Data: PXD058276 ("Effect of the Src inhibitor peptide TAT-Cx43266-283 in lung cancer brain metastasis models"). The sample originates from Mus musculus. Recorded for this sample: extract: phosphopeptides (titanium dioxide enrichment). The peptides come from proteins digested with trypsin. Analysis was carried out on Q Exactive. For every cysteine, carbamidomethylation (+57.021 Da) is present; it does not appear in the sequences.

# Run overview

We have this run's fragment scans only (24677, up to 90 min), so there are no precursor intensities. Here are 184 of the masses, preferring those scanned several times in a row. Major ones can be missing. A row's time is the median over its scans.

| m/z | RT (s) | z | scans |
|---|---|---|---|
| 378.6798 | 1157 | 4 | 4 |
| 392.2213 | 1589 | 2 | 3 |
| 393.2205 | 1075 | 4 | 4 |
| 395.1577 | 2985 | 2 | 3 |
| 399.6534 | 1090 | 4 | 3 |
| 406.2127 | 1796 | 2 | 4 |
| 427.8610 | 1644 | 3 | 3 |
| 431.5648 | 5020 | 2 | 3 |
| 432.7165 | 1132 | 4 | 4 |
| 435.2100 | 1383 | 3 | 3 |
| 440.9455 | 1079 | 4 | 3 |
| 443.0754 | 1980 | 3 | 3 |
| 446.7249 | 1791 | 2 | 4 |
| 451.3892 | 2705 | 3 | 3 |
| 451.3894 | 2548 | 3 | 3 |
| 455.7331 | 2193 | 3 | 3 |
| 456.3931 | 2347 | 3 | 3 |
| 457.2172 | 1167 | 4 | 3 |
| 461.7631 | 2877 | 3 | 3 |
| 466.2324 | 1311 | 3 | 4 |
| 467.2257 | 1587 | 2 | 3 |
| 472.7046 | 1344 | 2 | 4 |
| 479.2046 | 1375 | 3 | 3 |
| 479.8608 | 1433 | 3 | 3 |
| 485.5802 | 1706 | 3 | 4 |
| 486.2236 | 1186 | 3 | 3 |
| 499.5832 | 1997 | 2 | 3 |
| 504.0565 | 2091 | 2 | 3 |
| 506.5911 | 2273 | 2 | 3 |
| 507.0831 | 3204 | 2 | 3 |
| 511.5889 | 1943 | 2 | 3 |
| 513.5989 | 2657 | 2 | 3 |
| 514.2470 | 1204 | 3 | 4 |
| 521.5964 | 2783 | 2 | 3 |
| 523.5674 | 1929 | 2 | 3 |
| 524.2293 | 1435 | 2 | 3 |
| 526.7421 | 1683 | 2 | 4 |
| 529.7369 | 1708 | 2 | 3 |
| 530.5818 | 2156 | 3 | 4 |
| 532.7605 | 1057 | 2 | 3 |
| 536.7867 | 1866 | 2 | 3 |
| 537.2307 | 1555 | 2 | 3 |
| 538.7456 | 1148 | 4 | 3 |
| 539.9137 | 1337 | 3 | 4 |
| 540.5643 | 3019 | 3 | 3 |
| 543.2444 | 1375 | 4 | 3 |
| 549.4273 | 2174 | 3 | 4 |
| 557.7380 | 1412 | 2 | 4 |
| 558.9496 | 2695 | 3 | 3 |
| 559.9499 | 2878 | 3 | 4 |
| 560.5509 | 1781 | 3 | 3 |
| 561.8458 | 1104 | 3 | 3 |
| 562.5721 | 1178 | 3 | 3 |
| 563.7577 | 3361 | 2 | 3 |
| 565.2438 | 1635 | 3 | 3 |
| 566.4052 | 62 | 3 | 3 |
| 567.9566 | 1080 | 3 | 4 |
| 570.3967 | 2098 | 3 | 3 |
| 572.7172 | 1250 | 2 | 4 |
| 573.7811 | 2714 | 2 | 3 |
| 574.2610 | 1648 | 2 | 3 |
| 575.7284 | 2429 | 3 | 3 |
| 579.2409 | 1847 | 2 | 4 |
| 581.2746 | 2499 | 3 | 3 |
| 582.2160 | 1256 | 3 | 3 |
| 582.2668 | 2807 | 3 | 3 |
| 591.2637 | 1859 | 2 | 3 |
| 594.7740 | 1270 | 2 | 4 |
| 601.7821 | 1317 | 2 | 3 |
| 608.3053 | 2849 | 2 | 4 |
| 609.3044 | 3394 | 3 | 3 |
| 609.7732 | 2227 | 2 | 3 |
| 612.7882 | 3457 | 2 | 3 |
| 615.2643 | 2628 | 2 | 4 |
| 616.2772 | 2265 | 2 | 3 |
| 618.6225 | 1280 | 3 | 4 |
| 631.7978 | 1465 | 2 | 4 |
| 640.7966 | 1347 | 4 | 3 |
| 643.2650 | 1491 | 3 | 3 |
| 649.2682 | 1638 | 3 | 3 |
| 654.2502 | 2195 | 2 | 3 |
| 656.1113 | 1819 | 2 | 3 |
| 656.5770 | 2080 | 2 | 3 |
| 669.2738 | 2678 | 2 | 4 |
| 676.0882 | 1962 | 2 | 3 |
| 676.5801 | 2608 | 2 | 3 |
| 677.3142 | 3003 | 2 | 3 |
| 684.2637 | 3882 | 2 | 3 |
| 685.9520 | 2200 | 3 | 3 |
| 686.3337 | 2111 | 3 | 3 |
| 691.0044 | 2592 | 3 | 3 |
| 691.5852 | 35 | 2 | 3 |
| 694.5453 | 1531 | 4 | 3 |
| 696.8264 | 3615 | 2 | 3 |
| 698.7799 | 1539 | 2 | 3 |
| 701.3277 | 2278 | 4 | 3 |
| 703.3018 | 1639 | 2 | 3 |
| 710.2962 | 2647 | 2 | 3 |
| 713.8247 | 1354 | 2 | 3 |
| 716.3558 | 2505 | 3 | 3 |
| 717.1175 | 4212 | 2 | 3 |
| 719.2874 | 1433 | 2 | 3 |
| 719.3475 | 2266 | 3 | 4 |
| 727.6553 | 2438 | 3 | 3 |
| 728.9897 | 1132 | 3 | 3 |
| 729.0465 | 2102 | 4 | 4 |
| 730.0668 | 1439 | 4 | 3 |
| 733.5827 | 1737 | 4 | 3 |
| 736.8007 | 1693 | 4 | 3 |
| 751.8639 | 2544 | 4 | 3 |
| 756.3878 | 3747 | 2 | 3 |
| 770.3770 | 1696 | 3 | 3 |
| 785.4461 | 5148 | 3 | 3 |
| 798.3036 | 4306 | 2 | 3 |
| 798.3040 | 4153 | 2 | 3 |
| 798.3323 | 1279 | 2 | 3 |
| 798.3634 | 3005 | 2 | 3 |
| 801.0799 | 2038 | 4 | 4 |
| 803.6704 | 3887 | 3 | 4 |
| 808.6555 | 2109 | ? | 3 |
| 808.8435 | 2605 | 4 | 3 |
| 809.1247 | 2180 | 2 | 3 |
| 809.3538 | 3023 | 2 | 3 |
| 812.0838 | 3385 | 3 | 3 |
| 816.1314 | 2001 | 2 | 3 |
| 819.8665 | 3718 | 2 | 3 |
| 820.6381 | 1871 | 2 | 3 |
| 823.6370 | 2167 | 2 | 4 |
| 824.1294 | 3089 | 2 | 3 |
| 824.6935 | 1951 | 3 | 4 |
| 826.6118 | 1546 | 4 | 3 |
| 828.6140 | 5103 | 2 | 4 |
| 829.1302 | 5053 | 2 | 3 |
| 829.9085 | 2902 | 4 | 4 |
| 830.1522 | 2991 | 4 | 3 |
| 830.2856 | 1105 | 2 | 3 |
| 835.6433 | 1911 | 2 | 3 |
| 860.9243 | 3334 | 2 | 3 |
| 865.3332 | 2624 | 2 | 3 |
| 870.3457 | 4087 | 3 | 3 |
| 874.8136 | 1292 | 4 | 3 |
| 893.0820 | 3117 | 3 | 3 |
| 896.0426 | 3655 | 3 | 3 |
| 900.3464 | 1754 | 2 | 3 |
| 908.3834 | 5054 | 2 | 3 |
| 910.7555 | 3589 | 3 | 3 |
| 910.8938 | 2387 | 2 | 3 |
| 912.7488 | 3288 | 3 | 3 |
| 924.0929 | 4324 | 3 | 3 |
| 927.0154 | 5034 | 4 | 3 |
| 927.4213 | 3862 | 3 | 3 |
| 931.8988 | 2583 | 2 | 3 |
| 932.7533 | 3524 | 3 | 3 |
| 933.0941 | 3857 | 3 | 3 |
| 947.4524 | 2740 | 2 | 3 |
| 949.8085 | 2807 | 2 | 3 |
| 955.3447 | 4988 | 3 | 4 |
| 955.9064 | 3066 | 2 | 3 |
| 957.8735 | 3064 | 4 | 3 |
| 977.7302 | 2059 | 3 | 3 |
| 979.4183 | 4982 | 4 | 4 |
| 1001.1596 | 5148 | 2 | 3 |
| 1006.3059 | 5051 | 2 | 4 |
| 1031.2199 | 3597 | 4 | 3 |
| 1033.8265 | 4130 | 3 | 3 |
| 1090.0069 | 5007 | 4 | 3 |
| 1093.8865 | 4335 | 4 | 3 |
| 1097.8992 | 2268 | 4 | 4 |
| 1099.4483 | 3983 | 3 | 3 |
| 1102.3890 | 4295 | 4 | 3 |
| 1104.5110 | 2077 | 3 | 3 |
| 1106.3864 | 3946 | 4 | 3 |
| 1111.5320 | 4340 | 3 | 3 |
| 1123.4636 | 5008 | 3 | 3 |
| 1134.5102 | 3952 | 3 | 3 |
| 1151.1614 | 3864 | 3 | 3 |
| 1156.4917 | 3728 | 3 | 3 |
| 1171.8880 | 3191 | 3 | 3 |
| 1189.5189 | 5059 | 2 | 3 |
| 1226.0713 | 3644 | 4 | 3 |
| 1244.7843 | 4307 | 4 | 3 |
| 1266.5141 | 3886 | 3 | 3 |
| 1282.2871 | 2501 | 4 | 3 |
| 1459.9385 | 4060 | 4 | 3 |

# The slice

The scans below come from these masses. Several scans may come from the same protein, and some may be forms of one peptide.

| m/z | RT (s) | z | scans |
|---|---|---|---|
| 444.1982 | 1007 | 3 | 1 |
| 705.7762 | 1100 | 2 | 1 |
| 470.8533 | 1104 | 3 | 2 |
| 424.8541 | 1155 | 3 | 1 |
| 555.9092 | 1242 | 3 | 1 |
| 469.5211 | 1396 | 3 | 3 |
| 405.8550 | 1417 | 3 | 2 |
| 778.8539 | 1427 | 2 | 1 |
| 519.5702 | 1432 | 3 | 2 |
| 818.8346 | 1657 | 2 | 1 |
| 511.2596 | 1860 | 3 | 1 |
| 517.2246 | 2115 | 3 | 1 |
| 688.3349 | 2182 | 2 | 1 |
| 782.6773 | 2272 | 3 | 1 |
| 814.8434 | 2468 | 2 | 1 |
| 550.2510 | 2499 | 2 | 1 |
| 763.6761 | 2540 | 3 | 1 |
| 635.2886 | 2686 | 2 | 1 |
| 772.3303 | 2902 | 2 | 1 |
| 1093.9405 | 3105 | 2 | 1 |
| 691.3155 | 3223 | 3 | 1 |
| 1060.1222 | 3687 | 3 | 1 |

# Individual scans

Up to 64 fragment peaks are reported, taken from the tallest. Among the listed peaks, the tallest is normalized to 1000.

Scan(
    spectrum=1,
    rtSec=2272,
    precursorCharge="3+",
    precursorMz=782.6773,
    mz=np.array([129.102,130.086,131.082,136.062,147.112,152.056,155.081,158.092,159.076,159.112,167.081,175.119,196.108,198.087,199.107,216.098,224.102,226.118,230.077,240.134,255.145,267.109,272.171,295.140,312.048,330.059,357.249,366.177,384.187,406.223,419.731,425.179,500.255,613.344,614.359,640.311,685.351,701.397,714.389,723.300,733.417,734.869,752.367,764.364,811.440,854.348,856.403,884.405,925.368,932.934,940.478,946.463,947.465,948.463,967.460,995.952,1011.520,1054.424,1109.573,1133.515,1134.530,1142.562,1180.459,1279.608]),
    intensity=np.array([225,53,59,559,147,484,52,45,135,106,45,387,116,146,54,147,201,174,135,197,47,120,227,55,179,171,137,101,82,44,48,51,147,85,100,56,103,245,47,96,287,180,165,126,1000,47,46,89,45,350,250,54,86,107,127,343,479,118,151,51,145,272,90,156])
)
Top hit: ASVGS[+79.9663]PGGSSEAHMAEPTLSTHR [firm, 99%]
Source protein: Signal-induced proliferation-associated 1-like protein 3 (Sipa1l3, G3X9J0)
Annotation: 131.08 -> a2, 155.08 -> int(PG), 158.09 -> y1-NH3, 159.08 -> b2, 175.12 -> y1, 199.11 -> int(PT), 240.13 -> b3-H2O, 384.19 -> b5-H3PO4, 406.22 -> y7++, 425.18 -> int(SEAH), 500.26 -> y4, 613.34 -> y5, 640.31 -> y11++, 714.39 -> y6, 811.44 -> y7, 884.41 -> y17++, 932.93 -> y18++, 940.48 -> y8, 995.95 -> y20-H3PO4++, 1011.52 -> y9, 1142.56 -> y10, 1279.61 -> y11

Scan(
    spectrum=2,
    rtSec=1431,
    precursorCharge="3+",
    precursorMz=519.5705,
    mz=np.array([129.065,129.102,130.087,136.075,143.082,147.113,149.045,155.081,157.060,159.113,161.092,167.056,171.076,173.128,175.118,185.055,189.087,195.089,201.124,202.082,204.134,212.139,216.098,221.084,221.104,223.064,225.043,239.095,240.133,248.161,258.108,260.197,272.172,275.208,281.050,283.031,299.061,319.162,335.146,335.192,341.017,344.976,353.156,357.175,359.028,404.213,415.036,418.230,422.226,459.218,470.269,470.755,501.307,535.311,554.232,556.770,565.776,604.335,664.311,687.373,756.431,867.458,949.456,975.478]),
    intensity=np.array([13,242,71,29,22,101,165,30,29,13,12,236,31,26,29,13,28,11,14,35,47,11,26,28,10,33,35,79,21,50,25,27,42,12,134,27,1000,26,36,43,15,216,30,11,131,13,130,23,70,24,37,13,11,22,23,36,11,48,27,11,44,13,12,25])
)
Top hit: ISQHGGSSTS[+79.9663]LSSTK [tentative, 55%]; alternatively ISQHGGSS[+79.9663]TSLSSTK [speculative, 15%]; alternatively ISQHGGS[+79.9663]STSLSSTK [speculative, 10%]; alternatively ISQHGGSST[+79.9663]SLSSTK [speculative, 5%]
Source protein: Serine/threonine-protein kinase DCLK1 (Dclk1, Q9JLM8)
Annotation under the best match: 129.10 -> y1-H2O, 130.09 -> y1-NH3, 147.11 -> y1, 173.13 -> a2, 201.12 -> b2, 248.16 -> y2, 335.19 -> y3, 404.21 -> y4-H2O, 422.23 -> y4, 535.31 -> y5, 565.78 -> y12-H3PO4++, 604.34 -> y6-H3PO4

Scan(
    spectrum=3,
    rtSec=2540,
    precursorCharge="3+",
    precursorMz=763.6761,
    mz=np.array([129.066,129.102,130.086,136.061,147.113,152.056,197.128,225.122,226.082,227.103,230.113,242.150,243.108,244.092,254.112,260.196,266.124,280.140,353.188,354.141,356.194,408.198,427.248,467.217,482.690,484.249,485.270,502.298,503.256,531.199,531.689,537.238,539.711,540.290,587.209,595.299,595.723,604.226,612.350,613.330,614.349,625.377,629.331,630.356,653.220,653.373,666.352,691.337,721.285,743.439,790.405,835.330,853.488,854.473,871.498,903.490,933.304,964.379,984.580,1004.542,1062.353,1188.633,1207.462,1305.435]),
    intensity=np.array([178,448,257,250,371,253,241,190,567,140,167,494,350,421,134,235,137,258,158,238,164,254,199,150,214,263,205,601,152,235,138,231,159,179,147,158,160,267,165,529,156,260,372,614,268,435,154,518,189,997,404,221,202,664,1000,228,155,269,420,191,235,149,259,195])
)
Top hit: AAHQES[+79.9663]DNENEIQIQNQLK [firm, 99%]
Source protein: Zinc finger MYM-type protein 4 (Zmym4, A2A791)
Annotation: 129.10 -> y1-H2O, 130.09 -> y1-NH3, 147.11 -> y1, 226.08 -> int(NE-H2O), 242.15 -> int(IQ), 243.11 -> int(QN), 244.09 -> int(NE), 260.20 -> y2, 266.12 -> int(HQ), 280.14 -> b3, 356.19 -> int(IQN), 408.20 -> b4, 482.69 -> b9-H3PO4++, 484.25 -> int(QIQN), 485.27 -> y4-NH3, 502.30 -> y4, 537.24 -> b5, 539.71 -> b10-H3PO4++, 613.33 -> y5-NH3, 630.36 -> y5, 653.22 -> b11++, 721.29 -> b7-H3PO4, 743.44 -> y6, 835.33 -> b8-H3PO4, 854.47 -> y7-NH3, 871.50 -> y7, 933.30 -> b8, 964.38 -> b9-H3PO4, 984.58 -> y8, 1062.35 -> b9, 1207.46 -> b11-H3PO4, 1305.44 -> b11

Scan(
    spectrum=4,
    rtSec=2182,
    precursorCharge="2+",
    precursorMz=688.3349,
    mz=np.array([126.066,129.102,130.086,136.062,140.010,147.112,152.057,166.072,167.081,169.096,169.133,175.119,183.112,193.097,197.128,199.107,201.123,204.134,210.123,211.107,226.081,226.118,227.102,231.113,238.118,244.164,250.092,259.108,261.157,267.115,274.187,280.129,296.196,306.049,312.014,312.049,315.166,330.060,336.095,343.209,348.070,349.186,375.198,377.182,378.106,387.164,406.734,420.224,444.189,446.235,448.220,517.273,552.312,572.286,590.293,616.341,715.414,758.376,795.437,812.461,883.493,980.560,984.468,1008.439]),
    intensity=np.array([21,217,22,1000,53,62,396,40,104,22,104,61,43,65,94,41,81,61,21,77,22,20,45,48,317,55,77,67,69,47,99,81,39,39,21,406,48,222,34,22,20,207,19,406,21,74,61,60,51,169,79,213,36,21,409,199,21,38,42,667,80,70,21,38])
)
Top hit: EVS[+79.9663]PAPVVAGQNK [firm, 99%]
Source protein: Signal-induced proliferation-associated 1-like protein 3 (Sipa1l3, G3X9J0)
Annotation: 129.10 -> y1-H2O, 130.09 -> y1-NH3, 147.11 -> y1, 201.12 -> a2, 211.11 -> b2-H2O, 261.16 -> y2, 296.20 -> int(PVV), 336.10 -> int(S[+79.9663]PA), 378.11 -> b3-H2O, 406.73 -> y8++, 446.24 -> y4, 517.27 -> y5, 552.31 -> int(PVVAGQ), 616.34 -> y6, 715.41 -> y7, 795.44 -> y8-NH3, 812.46 -> y8, 883.49 -> y9, 980.56 -> y10

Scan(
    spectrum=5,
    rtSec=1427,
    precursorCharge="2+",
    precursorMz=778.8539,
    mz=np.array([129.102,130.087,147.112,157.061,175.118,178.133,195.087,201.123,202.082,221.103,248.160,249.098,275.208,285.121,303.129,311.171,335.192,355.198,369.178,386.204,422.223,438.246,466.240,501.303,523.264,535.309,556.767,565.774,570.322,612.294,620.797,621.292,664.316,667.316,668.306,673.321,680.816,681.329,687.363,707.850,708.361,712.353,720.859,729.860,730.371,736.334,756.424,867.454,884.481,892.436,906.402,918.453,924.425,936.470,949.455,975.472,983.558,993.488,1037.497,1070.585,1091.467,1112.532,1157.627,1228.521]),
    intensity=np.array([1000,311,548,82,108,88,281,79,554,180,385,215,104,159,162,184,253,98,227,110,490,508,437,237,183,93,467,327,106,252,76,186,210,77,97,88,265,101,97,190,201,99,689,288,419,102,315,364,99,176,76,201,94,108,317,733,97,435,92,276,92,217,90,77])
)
Top hit: ISQHGGSS[+79.9663]TSLSSTK [tentative, 55%]; alternatively ISQHGGSSTS[+79.9663]LSSTK [speculative, 20%]; alternatively ISQHGGSST[+79.9663]SLSSTK [speculative, 15%]
Source protein: Serine/threonine-protein kinase DCLK1 (Dclk1, Q9JLM8)
Annotation under the best match: 129.10 -> y1-H2O, 130.09 -> y1-NH3, 147.11 -> y1, 201.12 -> b2, 202.08 -> int(GGS), 248.16 -> y2, 311.17 -> b3-H2O, 335.19 -> y3, 422.22 -> y4, 438.25 -> a4, 466.24 -> b4, 523.26 -> b5, 535.31 -> y5, 565.77 -> y12-H3PO4++, 667.32 -> b7, 673.32 -> y14-H3PO4++, 729.86 -> p-H3PO4++, 736.33 -> b8-H3PO4, 924.43 -> b10-H3PO4, 936.47 -> y10-H3PO4, 993.49 -> y11-H3PO4, 1037.50 -> b11-H3PO4, 1091.47 -> y11, 1228.52 -> y12

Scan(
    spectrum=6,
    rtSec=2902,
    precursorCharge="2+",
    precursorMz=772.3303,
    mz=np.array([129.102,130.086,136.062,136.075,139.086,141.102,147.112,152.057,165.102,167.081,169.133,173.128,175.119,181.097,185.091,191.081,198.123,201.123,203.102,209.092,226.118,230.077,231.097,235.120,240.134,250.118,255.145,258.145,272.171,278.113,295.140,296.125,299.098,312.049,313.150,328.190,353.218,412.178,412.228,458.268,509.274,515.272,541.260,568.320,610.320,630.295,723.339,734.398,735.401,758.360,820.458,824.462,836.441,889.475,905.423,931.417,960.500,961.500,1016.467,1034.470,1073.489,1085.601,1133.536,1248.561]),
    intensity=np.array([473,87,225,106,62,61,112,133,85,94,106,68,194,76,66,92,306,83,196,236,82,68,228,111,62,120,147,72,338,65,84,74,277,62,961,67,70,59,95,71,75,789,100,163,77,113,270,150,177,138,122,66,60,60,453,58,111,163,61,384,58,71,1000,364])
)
Top hit: S[+79.9663]KDVEFQDGWPR [firm, 99%]
Source protein: Signal-induced proliferation-associated 1-like protein 3 (Sipa1l3, G3X9J0)
Annotation: 175.12 -> y1, 198.12 -> b2-H3PO4, 255.15 -> y2-NH3, 272.17 -> y2, 313.15 -> b3-H3PO4, 515.27 -> y4, 541.26 -> b5-H3PO4, 630.30 -> y5, 723.34 -> p-H3PO4++, 758.36 -> y6, 905.42 -> y7, 931.42 -> b8-H3PO4, 1034.47 -> y8, 1133.54 -> y9, 1248.56 -> y10

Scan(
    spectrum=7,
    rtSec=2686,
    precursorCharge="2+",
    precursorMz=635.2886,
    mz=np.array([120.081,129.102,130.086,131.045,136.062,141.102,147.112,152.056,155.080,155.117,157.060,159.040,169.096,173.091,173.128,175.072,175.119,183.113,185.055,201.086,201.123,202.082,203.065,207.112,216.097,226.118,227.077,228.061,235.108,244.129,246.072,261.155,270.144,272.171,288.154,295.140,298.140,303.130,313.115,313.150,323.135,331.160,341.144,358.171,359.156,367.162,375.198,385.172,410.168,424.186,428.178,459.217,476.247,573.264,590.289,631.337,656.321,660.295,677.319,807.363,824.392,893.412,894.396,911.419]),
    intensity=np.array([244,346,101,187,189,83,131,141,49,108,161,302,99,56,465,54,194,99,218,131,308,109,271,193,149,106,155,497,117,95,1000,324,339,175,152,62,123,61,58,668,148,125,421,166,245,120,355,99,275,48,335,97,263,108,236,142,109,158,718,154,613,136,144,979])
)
Top hit: [+43.0058]-DSLSFSNTNNK [good, 90%]
Source protein: Complement C1q subcomponent subunit A (C1qa, P98086)
Annotation: 120.08 -> F immonium, 129.10 -> y1-H2O, 130.09 -> y1-NH3, 131.05 -> a1, 147.11 -> y1, 159.04 -> b1, 173.13 -> int(SL-CO), 183.11 -> int(SL-H2O), 201.12 -> int(SL), 202.08 -> int(SN), 207.11 -> int(SF-CO), 216.10 -> int(NT), 228.06 -> b2-H2O, 235.11 -> int(SF), 244.13 -> y2-NH3, 246.07 -> b2, 261.16 -> y2, 270.14 -> int(SLS-H2O), 288.15 -> int(SLS), 303.13 -> int(SNT), 331.16 -> a3, 341.14 -> b3-H2O, 358.17 -> y3-NH3, 359.16 -> b3, 375.20 -> y3, 428.18 -> b4-H2O, 459.22 -> y4-NH3, 476.25 -> y4, 573.26 -> y5-NH3, 590.29 -> y5, 660.30 -> y6-NH3, 677.32 -> y6, 807.36 -> y7-NH3, 824.39 -> y7, 893.41 -> y8-H2O, 894.40 -> y8-NH3, 911.42 -> y8

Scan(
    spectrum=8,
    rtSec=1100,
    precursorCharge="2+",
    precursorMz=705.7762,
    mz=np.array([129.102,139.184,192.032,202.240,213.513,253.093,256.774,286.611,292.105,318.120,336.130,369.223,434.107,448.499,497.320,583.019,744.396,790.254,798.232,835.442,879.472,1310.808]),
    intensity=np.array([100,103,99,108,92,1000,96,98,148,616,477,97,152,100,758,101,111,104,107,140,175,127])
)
Top hit: HDT[+79.9663]PDTS[+79.9663]PPRK [good, 85%]; alternatively HDT[+79.9663]PDT[+79.9663]SPPRK [speculative, 5%]
Source protein: BUD13 homolog (Bud13, Q8R149)
Annotation under the best match: 129.10 -> y1-H2O, 253.09 -> b2, 336.13 -> b3-H3PO4, 434.11 -> b3, 497.32 -> y4, 879.47 -> y8-H3PO4

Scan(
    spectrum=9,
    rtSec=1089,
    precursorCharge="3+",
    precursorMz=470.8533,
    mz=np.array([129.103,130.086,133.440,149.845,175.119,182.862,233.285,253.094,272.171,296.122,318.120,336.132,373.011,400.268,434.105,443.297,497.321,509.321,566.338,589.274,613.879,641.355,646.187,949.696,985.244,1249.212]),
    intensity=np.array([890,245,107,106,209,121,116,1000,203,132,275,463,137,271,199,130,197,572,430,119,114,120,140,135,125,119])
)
Same neutral mass as scan 8, in a different charge state and at about the same time. Shared peaks include that scan's b2, b3 and y4.
Top hit: HDT[+79.9663]PDTS[+79.9663]PPRK [good, 95%]
Source protein: BUD13 homolog (Bud13, Q8R149)
Annotation: 129.10 -> y1-H2O, 130.09 -> y1-NH3, 253.09 -> b2, 336.13 -> b3-H3PO4, 400.27 -> y3, 434.11 -> b3, 497.32 -> y4, 566.34 -> y5-H3PO4, 646.19 -> b5

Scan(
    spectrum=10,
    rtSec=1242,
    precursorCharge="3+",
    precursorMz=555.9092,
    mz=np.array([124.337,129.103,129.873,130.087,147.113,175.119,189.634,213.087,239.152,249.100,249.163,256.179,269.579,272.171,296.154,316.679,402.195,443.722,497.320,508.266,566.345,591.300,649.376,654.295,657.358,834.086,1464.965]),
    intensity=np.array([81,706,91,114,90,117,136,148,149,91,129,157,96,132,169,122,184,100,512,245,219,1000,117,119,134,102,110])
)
Top hit: VRHDT[+79.9663]PDTS[+79.9663]PPRK [firm, 98%]
Source protein: BUD13 homolog (Bud13, Q8R149)
Annotation: 129.10 -> y1-H2O, 130.09 -> y1-NH3, 147.11 -> y1, 213.09 -> int(PD), 239.15 -> b2-NH3, 249.16 -> y4++, 256.18 -> b2, 296.15 -> b5-H3PO4++, 402.20 -> b7-H3PO4++, 497.32 -> y4, 508.27 -> b4, 566.35 -> y5-H3PO4, 591.30 -> b5-H3PO4

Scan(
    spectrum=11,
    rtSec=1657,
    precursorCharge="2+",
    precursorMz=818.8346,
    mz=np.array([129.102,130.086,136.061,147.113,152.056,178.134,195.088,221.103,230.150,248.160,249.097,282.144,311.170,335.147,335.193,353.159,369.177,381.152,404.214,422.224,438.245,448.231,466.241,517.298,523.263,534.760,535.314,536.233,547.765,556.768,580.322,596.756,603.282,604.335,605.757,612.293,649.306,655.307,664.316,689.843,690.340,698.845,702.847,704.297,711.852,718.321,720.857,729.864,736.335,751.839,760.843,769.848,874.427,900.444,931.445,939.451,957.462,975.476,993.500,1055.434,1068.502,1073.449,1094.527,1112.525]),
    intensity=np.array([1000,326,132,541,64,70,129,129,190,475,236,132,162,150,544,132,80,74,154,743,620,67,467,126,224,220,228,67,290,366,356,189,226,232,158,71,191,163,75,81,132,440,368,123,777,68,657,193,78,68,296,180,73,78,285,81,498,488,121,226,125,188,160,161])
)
Top hit: ISQHGGS[+79.9663]STS[+79.9663]LSSTK [tentative, 45%]; alternatively ISQHGGSS[+79.9663]TS[+79.9663]LSSTK [speculative, 25%]; alternatively ISQHGGSST[+79.9663]S[+79.9663]LSSTK [speculative, 10%]; alternatively ISQHGGS[+79.9663]ST[+79.9663]SLSSTK [speculative, 5%]
Source protein: Serine/threonine-protein kinase DCLK1 (Dclk1, Q9JLM8)
Annotation under the best match: 129.10 -> y1-H2O, 130.09 -> y1-NH3, 147.11 -> y1, 230.15 -> y2-H2O, 248.16 -> y2, 311.17 -> b3-H2O, 335.15 -> int(SQH-H2O), 335.19 -> y3, 353.16 -> int(SQH), 404.21 -> y4-H2O, 422.22 -> y4, 438.25 -> a4, 448.23 -> b4-H2O, 466.24 -> b4, 517.30 -> y5-H2O, 523.26 -> b5, 535.31 -> y5, 604.34 -> y6-H3PO4, 605.76 -> y12-H3PO4++, 649.31 -> b7-H3PO4, 736.34 -> b8-H3PO4, 769.85 -> p-H3PO4++, 1073.45 -> y11-H3PO4

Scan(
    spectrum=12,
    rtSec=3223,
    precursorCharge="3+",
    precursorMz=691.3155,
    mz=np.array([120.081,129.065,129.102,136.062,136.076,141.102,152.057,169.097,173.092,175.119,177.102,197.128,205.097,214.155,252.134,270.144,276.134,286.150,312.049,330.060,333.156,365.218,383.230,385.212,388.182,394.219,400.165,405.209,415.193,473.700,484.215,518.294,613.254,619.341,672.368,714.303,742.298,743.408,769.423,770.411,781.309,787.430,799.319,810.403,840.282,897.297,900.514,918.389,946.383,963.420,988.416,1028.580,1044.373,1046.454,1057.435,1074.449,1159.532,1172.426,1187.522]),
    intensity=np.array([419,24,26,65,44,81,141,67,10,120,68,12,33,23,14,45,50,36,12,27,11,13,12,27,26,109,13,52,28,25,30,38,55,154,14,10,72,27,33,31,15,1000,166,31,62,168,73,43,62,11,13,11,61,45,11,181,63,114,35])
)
Top hit: REES[+79.9663]EEGFQIPATITER [firm, 99%]
Source protein: Serine/threonine-protein kinase DCLK1 (Dclk1, Q9JLM8)
Annotation: 120.08 -> F immonium, 141.10 -> int(PA-CO), 169.10 -> int(PA), 173.09 -> int(AT), 175.12 -> y1, 177.10 -> int(GF-CO), 205.10 -> int(GF), 252.13 -> int(PAT-H2O), 270.14 -> int(PAT), 276.13 -> int(FQ), 286.15 -> b2, 333.16 -> int(GFQ), 383.23 -> int(IPAT), 385.21 -> y7-H2O++, 388.18 -> y3-NH3, 394.22 -> y7++, 400.17 -> b7-H3PO4++, 405.21 -> y3, 415.19 -> b3, 473.70 -> b8-H3PO4++, 484.22 -> b4-H3PO4, 518.29 -> y4, 613.25 -> b5-H3PO4, 619.34 -> y5, 672.37 -> y6-H2O, 742.30 -> b6-H3PO4, 769.42 -> y7-H2O, 770.41 -> y7-NH3, 787.43 -> y7, 799.32 -> b7-H3PO4, 840.28 -> b6, 897.30 -> b7, 900.51 -> y8, 946.38 -> b8-H3PO4, 1028.58 -> y9, 1044.37 -> b8, 1074.45 -> b9-H3PO4, 1172.43 -> b9, 1187.52 -> b10-H3PO4

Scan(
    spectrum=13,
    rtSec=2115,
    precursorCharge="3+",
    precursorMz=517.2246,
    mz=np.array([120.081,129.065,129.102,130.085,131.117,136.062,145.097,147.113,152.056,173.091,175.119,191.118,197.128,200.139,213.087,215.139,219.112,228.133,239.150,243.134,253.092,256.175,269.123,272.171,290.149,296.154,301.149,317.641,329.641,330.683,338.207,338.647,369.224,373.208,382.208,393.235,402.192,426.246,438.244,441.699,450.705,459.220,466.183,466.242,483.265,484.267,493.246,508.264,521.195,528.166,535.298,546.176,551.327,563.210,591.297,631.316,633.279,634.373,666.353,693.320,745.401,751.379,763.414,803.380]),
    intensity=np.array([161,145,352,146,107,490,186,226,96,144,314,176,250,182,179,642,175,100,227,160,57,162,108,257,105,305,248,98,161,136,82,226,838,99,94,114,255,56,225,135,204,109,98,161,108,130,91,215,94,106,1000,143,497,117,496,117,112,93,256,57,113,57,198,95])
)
Top hit: VRHDT[+79.9663]PDLS[+79.9663]PPR [firm, 99%]
Source protein: BUD13 homolog (Bud13, Q8R149)
Annotation: 120.08 -> b2-NH3++, 175.12 -> y1, 239.15 -> b2-NH3, 256.18 -> b2, 272.17 -> y2, 296.15 -> b5-H3PO4++, 369.22 -> y3, 382.21 -> y7-H3PO4++, 393.24 -> b3, 402.19 -> b7-H3PO4++, 438.24 -> y4-H3PO4, 508.26 -> b4, 551.33 -> y5-H3PO4, 591.30 -> b5-H3PO4, 666.35 -> y6-H3PO4, 763.41 -> y7-H3PO4, 803.38 -> b7-H3PO4

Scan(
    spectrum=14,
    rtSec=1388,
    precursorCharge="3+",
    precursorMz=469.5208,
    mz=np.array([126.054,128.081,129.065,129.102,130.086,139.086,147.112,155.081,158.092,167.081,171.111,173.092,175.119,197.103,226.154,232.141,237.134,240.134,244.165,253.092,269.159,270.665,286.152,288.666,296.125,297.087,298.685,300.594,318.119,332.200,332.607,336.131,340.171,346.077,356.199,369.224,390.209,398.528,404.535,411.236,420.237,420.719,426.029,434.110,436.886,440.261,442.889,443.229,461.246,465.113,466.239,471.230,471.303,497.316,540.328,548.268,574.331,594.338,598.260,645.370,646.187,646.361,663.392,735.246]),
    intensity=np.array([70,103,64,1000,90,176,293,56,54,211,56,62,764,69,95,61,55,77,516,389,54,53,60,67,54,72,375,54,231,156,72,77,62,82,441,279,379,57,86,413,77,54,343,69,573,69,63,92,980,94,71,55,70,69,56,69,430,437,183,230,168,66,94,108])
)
Top hit: HDT[+79.9663]PDPS[+79.9663]PPRK [good, 90%]
Source protein: BUD13 homolog (Bud13, Q8R149)
Annotation: 129.10 -> y1-H2O, 130.09 -> y1-NH3, 147.11 -> y1, 253.09 -> b2, 332.20 -> y6-H3PO4++, 336.13 -> b3-H3PO4, 434.11 -> b3, 497.32 -> y4, 646.19 -> b5, 663.39 -> y6-H3PO4

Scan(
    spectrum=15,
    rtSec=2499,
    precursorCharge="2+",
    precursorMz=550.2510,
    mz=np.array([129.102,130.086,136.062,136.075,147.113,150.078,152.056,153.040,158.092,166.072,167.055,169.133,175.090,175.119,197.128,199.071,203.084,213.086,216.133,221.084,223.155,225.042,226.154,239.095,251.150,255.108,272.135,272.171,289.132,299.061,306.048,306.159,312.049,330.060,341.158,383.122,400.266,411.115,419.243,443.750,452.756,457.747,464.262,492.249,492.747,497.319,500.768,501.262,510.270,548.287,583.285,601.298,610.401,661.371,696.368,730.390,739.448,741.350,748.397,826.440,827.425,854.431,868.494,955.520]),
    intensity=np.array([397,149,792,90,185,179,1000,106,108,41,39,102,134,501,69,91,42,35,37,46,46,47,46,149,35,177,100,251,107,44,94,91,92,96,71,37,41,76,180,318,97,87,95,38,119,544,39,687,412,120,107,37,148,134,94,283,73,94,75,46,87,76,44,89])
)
Top hit: DRS[+79.9663]LEIMR [firm, 99%]
Source protein: Secreted phosphoprotein 24 (Spp2, Q8K1I3)
Annotation: 158.09 -> y1-NH3, 175.12 -> y1, 255.11 -> b2-NH3, 272.14 -> b2, 289.13 -> y2-NH3, 306.16 -> y2, 341.16 -> b3-H3PO4, 419.24 -> y3, 443.75 -> y7-H3PO4++, 501.26 -> p-H3PO4++, 548.29 -> y4, 583.29 -> b5-H3PO4, 661.37 -> y5, 696.37 -> b6-H3PO4, 730.39 -> y6-H3PO4

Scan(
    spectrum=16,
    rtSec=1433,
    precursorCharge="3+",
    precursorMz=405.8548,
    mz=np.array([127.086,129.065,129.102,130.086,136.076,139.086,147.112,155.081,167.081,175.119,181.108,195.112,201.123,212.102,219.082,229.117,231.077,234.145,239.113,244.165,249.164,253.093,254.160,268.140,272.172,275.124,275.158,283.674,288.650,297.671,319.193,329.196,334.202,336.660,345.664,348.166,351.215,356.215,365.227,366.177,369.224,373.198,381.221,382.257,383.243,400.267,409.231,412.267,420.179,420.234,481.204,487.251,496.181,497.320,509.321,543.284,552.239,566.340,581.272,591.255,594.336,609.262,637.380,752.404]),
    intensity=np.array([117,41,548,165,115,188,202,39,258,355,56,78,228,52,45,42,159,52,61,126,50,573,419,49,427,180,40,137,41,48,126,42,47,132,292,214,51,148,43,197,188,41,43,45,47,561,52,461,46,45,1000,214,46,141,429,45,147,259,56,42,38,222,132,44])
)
Top hit: HDLDAS[+79.9663]PPRK [firm, 99%]
Source protein: BUD13 homolog (Bud13, Q8R149)
Annotation: 129.10 -> y1-H2O, 130.09 -> y1-NH3, 147.11 -> y1, 249.16 -> y4++, 253.09 -> b2, 283.67 -> y5-H3PO4++, 319.19 -> y6-H3PO4++, 348.17 -> b3-H2O, 351.22 -> int(PPR), 366.18 -> b3, 373.20 -> p-H3PO4+++, 382.26 -> y3-H2O, 383.24 -> y3-NH3, 400.27 -> y3, 481.20 -> b4, 497.32 -> y4, 552.24 -> b5, 566.34 -> y5-H3PO4, 637.38 -> y6-H3PO4, 752.40 -> y7-H3PO4

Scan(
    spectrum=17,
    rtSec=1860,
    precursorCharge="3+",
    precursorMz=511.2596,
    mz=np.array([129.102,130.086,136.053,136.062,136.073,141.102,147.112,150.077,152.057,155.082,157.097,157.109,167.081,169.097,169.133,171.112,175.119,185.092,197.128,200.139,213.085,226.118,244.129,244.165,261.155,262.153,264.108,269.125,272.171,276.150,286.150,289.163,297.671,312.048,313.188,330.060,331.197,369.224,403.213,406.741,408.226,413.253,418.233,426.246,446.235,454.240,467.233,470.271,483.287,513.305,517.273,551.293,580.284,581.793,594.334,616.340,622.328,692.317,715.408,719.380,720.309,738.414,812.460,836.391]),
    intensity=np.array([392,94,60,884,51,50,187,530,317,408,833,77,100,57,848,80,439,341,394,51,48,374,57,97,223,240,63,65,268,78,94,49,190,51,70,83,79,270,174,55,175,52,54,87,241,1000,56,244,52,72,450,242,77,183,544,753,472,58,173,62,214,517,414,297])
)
Relative to scan 4, the neutral mass is about 156.10 Da heavier. Shared peaks include scan 4's y1, y2, y4, y5, y6, y7 and y8.
Top hit: REVS[+79.9663]PAPVVAGQNK [firm, 99%]
Source protein: Signal-induced proliferation-associated 1-like protein 3 (Sipa1l3, G3X9J0)
Annotation: 129.10 -> y1-H2O, 130.09 -> y1-NH3, 147.11 -> y1, 244.13 -> y2-NH3, 261.16 -> y2, 269.13 -> b2-NH3, 276.15 -> b5-H3PO4++, 286.15 -> b2, 446.24 -> y4, 454.24 -> b4-H3PO4, 517.27 -> y5, 551.29 -> b5-H3PO4, 616.34 -> y6, 622.33 -> b6-H3PO4, 715.41 -> y7, 719.38 -> b7-H3PO4, 720.31 -> b6, 812.46 -> y8

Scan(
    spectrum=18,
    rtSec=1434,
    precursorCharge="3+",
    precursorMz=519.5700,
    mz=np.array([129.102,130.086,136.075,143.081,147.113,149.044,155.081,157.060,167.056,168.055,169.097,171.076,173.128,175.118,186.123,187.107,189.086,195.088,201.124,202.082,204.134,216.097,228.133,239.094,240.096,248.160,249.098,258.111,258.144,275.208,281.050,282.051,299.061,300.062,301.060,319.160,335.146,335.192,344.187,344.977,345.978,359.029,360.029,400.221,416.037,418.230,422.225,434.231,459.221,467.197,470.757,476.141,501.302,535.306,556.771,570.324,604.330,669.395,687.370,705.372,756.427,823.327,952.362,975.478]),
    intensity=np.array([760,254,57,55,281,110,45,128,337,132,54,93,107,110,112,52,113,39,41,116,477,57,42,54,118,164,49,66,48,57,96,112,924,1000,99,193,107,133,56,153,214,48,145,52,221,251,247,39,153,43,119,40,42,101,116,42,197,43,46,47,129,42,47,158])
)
Top hit: ISQHGGSSTS[+79.9663]LSSTK [fair, 75%]; alternatively ISQHGGSS[+79.9663]TSLSSTK [speculative, 10%]; alternatively ISQHGGSST[+79.9663]SLSSTK [speculative, 5%]; alternatively ISQHGGS[+79.9663]STSLSSTK [speculative, 5%]
Source protein: Serine/threonine-protein kinase DCLK1 (Dclk1, Q9JLM8)
Annotation under the best match: 129.10 -> y1-H2O, 130.09 -> y1-NH3, 147.11 -> y1, 173.13 -> a2, 201.12 -> b2, 248.16 -> y2, 335.19 -> y3, 422.23 -> y4, 535.31 -> y5, 604.33 -> y6-H3PO4, 705.37 -> y7-H3PO4

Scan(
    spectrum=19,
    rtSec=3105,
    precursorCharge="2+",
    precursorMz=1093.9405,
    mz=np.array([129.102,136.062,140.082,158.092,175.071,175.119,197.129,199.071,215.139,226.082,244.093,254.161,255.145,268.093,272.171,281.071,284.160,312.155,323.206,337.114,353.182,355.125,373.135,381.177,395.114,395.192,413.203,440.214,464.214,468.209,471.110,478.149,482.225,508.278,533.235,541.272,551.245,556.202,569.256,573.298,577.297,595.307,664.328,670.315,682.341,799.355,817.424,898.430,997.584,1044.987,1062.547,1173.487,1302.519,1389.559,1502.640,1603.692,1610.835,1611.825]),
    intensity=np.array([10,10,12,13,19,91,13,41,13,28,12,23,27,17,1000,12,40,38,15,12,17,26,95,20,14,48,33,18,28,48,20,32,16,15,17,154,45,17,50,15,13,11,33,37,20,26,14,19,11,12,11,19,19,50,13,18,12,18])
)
Top hit: SSS[+79.9663]EITLSECDVEEPGDPR [fair, 80%]; alternatively S[+79.9663]SSEITLSECDVEEPGDPR [speculative, 15%]; alternatively SS[+79.9663]SEITLSECDVEEPGDPR [speculative, 5%]
Source protein: Signal-induced proliferation-associated 1-like protein 3 (Sipa1l3, G3X9J0)
Annotation under the best match: 158.09 -> y1-NH3, 175.07 -> b2, 175.12 -> y1, 197.13 -> int(IT-H2O), 215.14 -> int(IT), 244.09 -> b3-H3PO4, 254.16 -> y2-H2O, 255.15 -> y2-NH3, 272.17 -> y2, 373.14 -> b4-H3PO4, 471.11 -> b4, 541.27 -> y5, 670.32 -> y6, 799.36 -> y7, 898.43 -> y8, 1173.49 -> y10, 1302.52 -> y11, 1389.56 -> y12, 1502.64 -> y13, 1603.69 -> y14

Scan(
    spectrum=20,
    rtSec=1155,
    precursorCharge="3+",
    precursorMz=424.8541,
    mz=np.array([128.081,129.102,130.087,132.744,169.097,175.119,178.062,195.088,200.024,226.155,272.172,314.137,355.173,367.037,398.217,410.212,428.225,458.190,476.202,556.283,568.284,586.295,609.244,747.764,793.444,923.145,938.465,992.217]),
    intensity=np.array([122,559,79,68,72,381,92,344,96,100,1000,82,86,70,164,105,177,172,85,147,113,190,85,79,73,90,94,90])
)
Top hit: GHHGSLGTSS[+79.9663]PR [good, 90%]; alternatively GHHGSLGTS[+79.9663]SPR [speculative, 10%]
Source protein: BUD13 homolog (Bud13, Q8R149)
Annotation under the best match: 175.12 -> y1, 195.09 -> b2, 272.17 -> y2, 314.14 -> b3-H2O, 428.23 -> y4-H3PO4, 458.19 -> b5-H2O, 476.20 -> b5, 586.30 -> y6-H3PO4, 609.24 -> y5-H2O

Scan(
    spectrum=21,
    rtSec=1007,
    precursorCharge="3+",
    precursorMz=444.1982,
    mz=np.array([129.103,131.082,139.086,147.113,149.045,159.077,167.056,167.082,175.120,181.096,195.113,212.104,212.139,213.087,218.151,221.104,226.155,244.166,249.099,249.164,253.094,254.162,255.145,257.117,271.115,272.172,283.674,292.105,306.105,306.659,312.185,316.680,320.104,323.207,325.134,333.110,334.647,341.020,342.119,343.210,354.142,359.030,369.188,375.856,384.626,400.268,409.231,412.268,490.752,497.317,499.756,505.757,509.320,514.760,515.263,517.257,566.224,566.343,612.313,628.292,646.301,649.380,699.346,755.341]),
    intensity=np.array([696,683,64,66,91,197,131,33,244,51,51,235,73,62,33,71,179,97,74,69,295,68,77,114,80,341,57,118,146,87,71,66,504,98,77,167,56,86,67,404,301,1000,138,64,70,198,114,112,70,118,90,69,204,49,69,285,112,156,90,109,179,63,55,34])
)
Against scan 8, the neutral mass is about 79.97 Da lighter. Shared peaks include that scan's b2 and y4. Moved by the same mass: scan 8's b3 to 354.14.
Top hit: HDTPDTS[+79.9663]PPRK [good, 95%]
Source protein: BUD13 homolog (Bud13, Q8R149)
Annotation: 129.10 -> y1-H2O, 147.11 -> y1, 249.16 -> y4++, 253.09 -> b2, 283.67 -> y5-H3PO4++, 325.13 -> b6-H2O++, 354.14 -> b3, 400.27 -> y3, 497.32 -> y4, 566.22 -> b5, 566.34 -> y5-H3PO4

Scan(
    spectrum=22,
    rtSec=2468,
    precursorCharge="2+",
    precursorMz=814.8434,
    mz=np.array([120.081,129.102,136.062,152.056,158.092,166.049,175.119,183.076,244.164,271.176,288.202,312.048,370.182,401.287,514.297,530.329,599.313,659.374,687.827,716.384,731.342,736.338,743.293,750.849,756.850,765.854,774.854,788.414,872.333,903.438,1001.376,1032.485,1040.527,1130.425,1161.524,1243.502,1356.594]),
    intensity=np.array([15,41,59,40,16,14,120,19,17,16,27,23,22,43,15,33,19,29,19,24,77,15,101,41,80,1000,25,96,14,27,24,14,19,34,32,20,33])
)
Top hit: S[+79.9663]SGREEDEEELLR [good, 90%]; alternatively SS[+79.9663]GREEDEEELLR [speculative, 5%]
Source protein: Actin-binding LIM protein 1 (Ablim1, Q8K4G5)
Annotation under the best match: 158.09 -> y1-NH3, 175.12 -> y1, 271.18 -> y2-NH3, 288.20 -> y2, 370.18 -> b4-H3PO4, 401.29 -> y3, 530.33 -> y4, 659.37 -> y5, 687.83 -> y11++, 731.34 -> y12++, 743.29 -> b7-H3PO4, 765.85 -> p-H3PO4++, 788.41 -> y6, 872.33 -> b8-H3PO4, 903.44 -> y7, 1001.38 -> b9-H3PO4, 1032.49 -> y8, 1130.43 -> b10-H3PO4, 1161.52 -> y9, 1243.50 -> b11-H3PO4, 1356.59 -> b12-H3PO4

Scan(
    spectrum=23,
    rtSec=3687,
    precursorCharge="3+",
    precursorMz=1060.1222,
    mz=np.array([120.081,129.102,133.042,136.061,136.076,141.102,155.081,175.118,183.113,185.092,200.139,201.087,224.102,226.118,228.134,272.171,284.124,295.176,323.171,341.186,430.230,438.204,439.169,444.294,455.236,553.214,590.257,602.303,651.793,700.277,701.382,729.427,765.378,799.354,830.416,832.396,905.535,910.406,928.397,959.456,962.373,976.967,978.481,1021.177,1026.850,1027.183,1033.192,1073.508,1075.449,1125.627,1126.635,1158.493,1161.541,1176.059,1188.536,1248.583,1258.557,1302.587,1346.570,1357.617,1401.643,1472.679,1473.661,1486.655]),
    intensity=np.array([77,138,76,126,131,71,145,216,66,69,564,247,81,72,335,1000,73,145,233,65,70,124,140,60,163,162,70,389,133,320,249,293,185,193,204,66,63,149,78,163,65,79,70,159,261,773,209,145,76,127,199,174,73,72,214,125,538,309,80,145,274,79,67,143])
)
Top hit: NIIEATHMYDNVAEACSTTEEVFNS[+79.9663]PR [firm, 99%]
Source protein: Rho GTPase-activating protein 35 (Arhgap35, Q91YM2)
Annotation: 120.08 -> F immonium, 133.04 -> C(cam) immonium, 136.08 -> Y immonium, 175.12 -> y1, 200.14 -> a2, 201.09 -> int(EA), 228.13 -> b2, 272.17 -> y2, 439.17 -> y3, 455.24 -> y4-H3PO4, 553.21 -> y4, 602.30 -> y5-H3PO4, 651.79 -> b11++, 700.28 -> y5, 701.38 -> y6-H3PO4, 799.35 -> y6, 830.42 -> y7-H3PO4, 928.40 -> y7, 959.46 -> y8-H3PO4, 1073.51 -> b9, 1158.49 -> y9, 1161.54 -> y10-H3PO4, 1188.54 -> b10, 1248.58 -> y11-H3PO4, 1302.59 -> b11, 1346.57 -> y11, 1401.64 -> b12, 1472.68 -> b13

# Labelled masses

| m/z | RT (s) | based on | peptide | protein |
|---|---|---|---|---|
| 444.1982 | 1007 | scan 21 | HDTPDTS[+79.9663]PPRK | Bud13 |
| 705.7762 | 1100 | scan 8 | HDT[+79.9663]PDTS[+79.9663]PPRK (site uncertain) | Bud13 |
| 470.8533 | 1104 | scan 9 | HDT[+79.9663]PDTS[+79.9663]PPRK | Bud13 |
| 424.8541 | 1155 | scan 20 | GHHGSLGTSS[+79.9663]PR (site uncertain) | Bud13 |
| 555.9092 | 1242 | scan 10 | VRHDT[+79.9663]PDTS[+79.9663]PPRK | Bud13 |
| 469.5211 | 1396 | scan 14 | HDT[+79.9663]PDPS[+79.9663]PPRK | Bud13 |
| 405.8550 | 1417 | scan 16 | HDLDAS[+79.9663]PPRK | Bud13 |
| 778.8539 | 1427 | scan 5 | ISQHGGSS[+79.9663]TSLSSTK (site uncertain) | Dclk1 |
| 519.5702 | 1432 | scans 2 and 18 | ISQHGGSSTS[+79.9663]LSSTK (site uncertain) | Dclk1 |
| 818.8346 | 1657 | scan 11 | ISQHGGS[+79.9663]STS[+79.9663]LSSTK (site uncertain) | Dclk1 |
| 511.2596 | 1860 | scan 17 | REVS[+79.9663]PAPVVAGQNK | Sipa1l3 |
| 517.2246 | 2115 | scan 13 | VRHDT[+79.9663]PDLS[+79.9663]PPR | Bud13 |
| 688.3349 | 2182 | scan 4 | EVS[+79.9663]PAPVVAGQNK | Sipa1l3 |
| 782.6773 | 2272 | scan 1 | ASVGS[+79.9663]PGGSSEAHMAEPTLSTHR | Sipa1l3 |
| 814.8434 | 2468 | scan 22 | S[+79.9663]SGREEDEEELLR (site uncertain) | Ablim1 |
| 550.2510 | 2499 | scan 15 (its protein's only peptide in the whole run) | DRS[+79.9663]LEIMR | Spp2 (rests on one peptide) |
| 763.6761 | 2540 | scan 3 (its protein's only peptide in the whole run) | AAHQES[+79.9663]DNENEIQIQNQLK | Zmym4 (rests on one peptide) |
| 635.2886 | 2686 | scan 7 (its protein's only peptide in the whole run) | [+43.0058]-DSLSFSNTNNK | C1qa (rests on one peptide) |
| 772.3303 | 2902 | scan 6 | S[+79.9663]KDVEFQDGWPR | Sipa1l3 |
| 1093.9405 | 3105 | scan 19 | SSS[+79.9663]EITLSECDVEEPGDPR (site uncertain) | Sipa1l3 |
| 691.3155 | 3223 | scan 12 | REES[+79.9663]EEGFQIPATITER | Dclk1 |
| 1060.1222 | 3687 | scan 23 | NIIEATHMYDNVAEACSTTEEVFNS[+79.9663]PR | Arhgap35 |

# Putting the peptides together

- Scans 1, 4, 6, 17 and 19: 5 peptides of Signal-induced proliferation-associated 1-like protein 3 (Sipa1l3, G3X9J0). These scans cover residues 140-151, 164-182, 440-462 and 1355-1368 of its 1776 residues.
- Scans 2, 5, 11, 12 and 18: 2 peptides of Serine/threonine-protein kinase DCLK1 (Dclk1, Q9JLM8). These scans cover residues 346-360 and 389-405 of its 756 residues.
- Scans 8, 9, 10, 13, 14, 16, 20 and 21: 6 peptides of BUD13 homolog (Bud13, Q8R149). These scans cover residues 127-139, 142-152, 192-203, 233-242 and 255-266 of its 637 residues.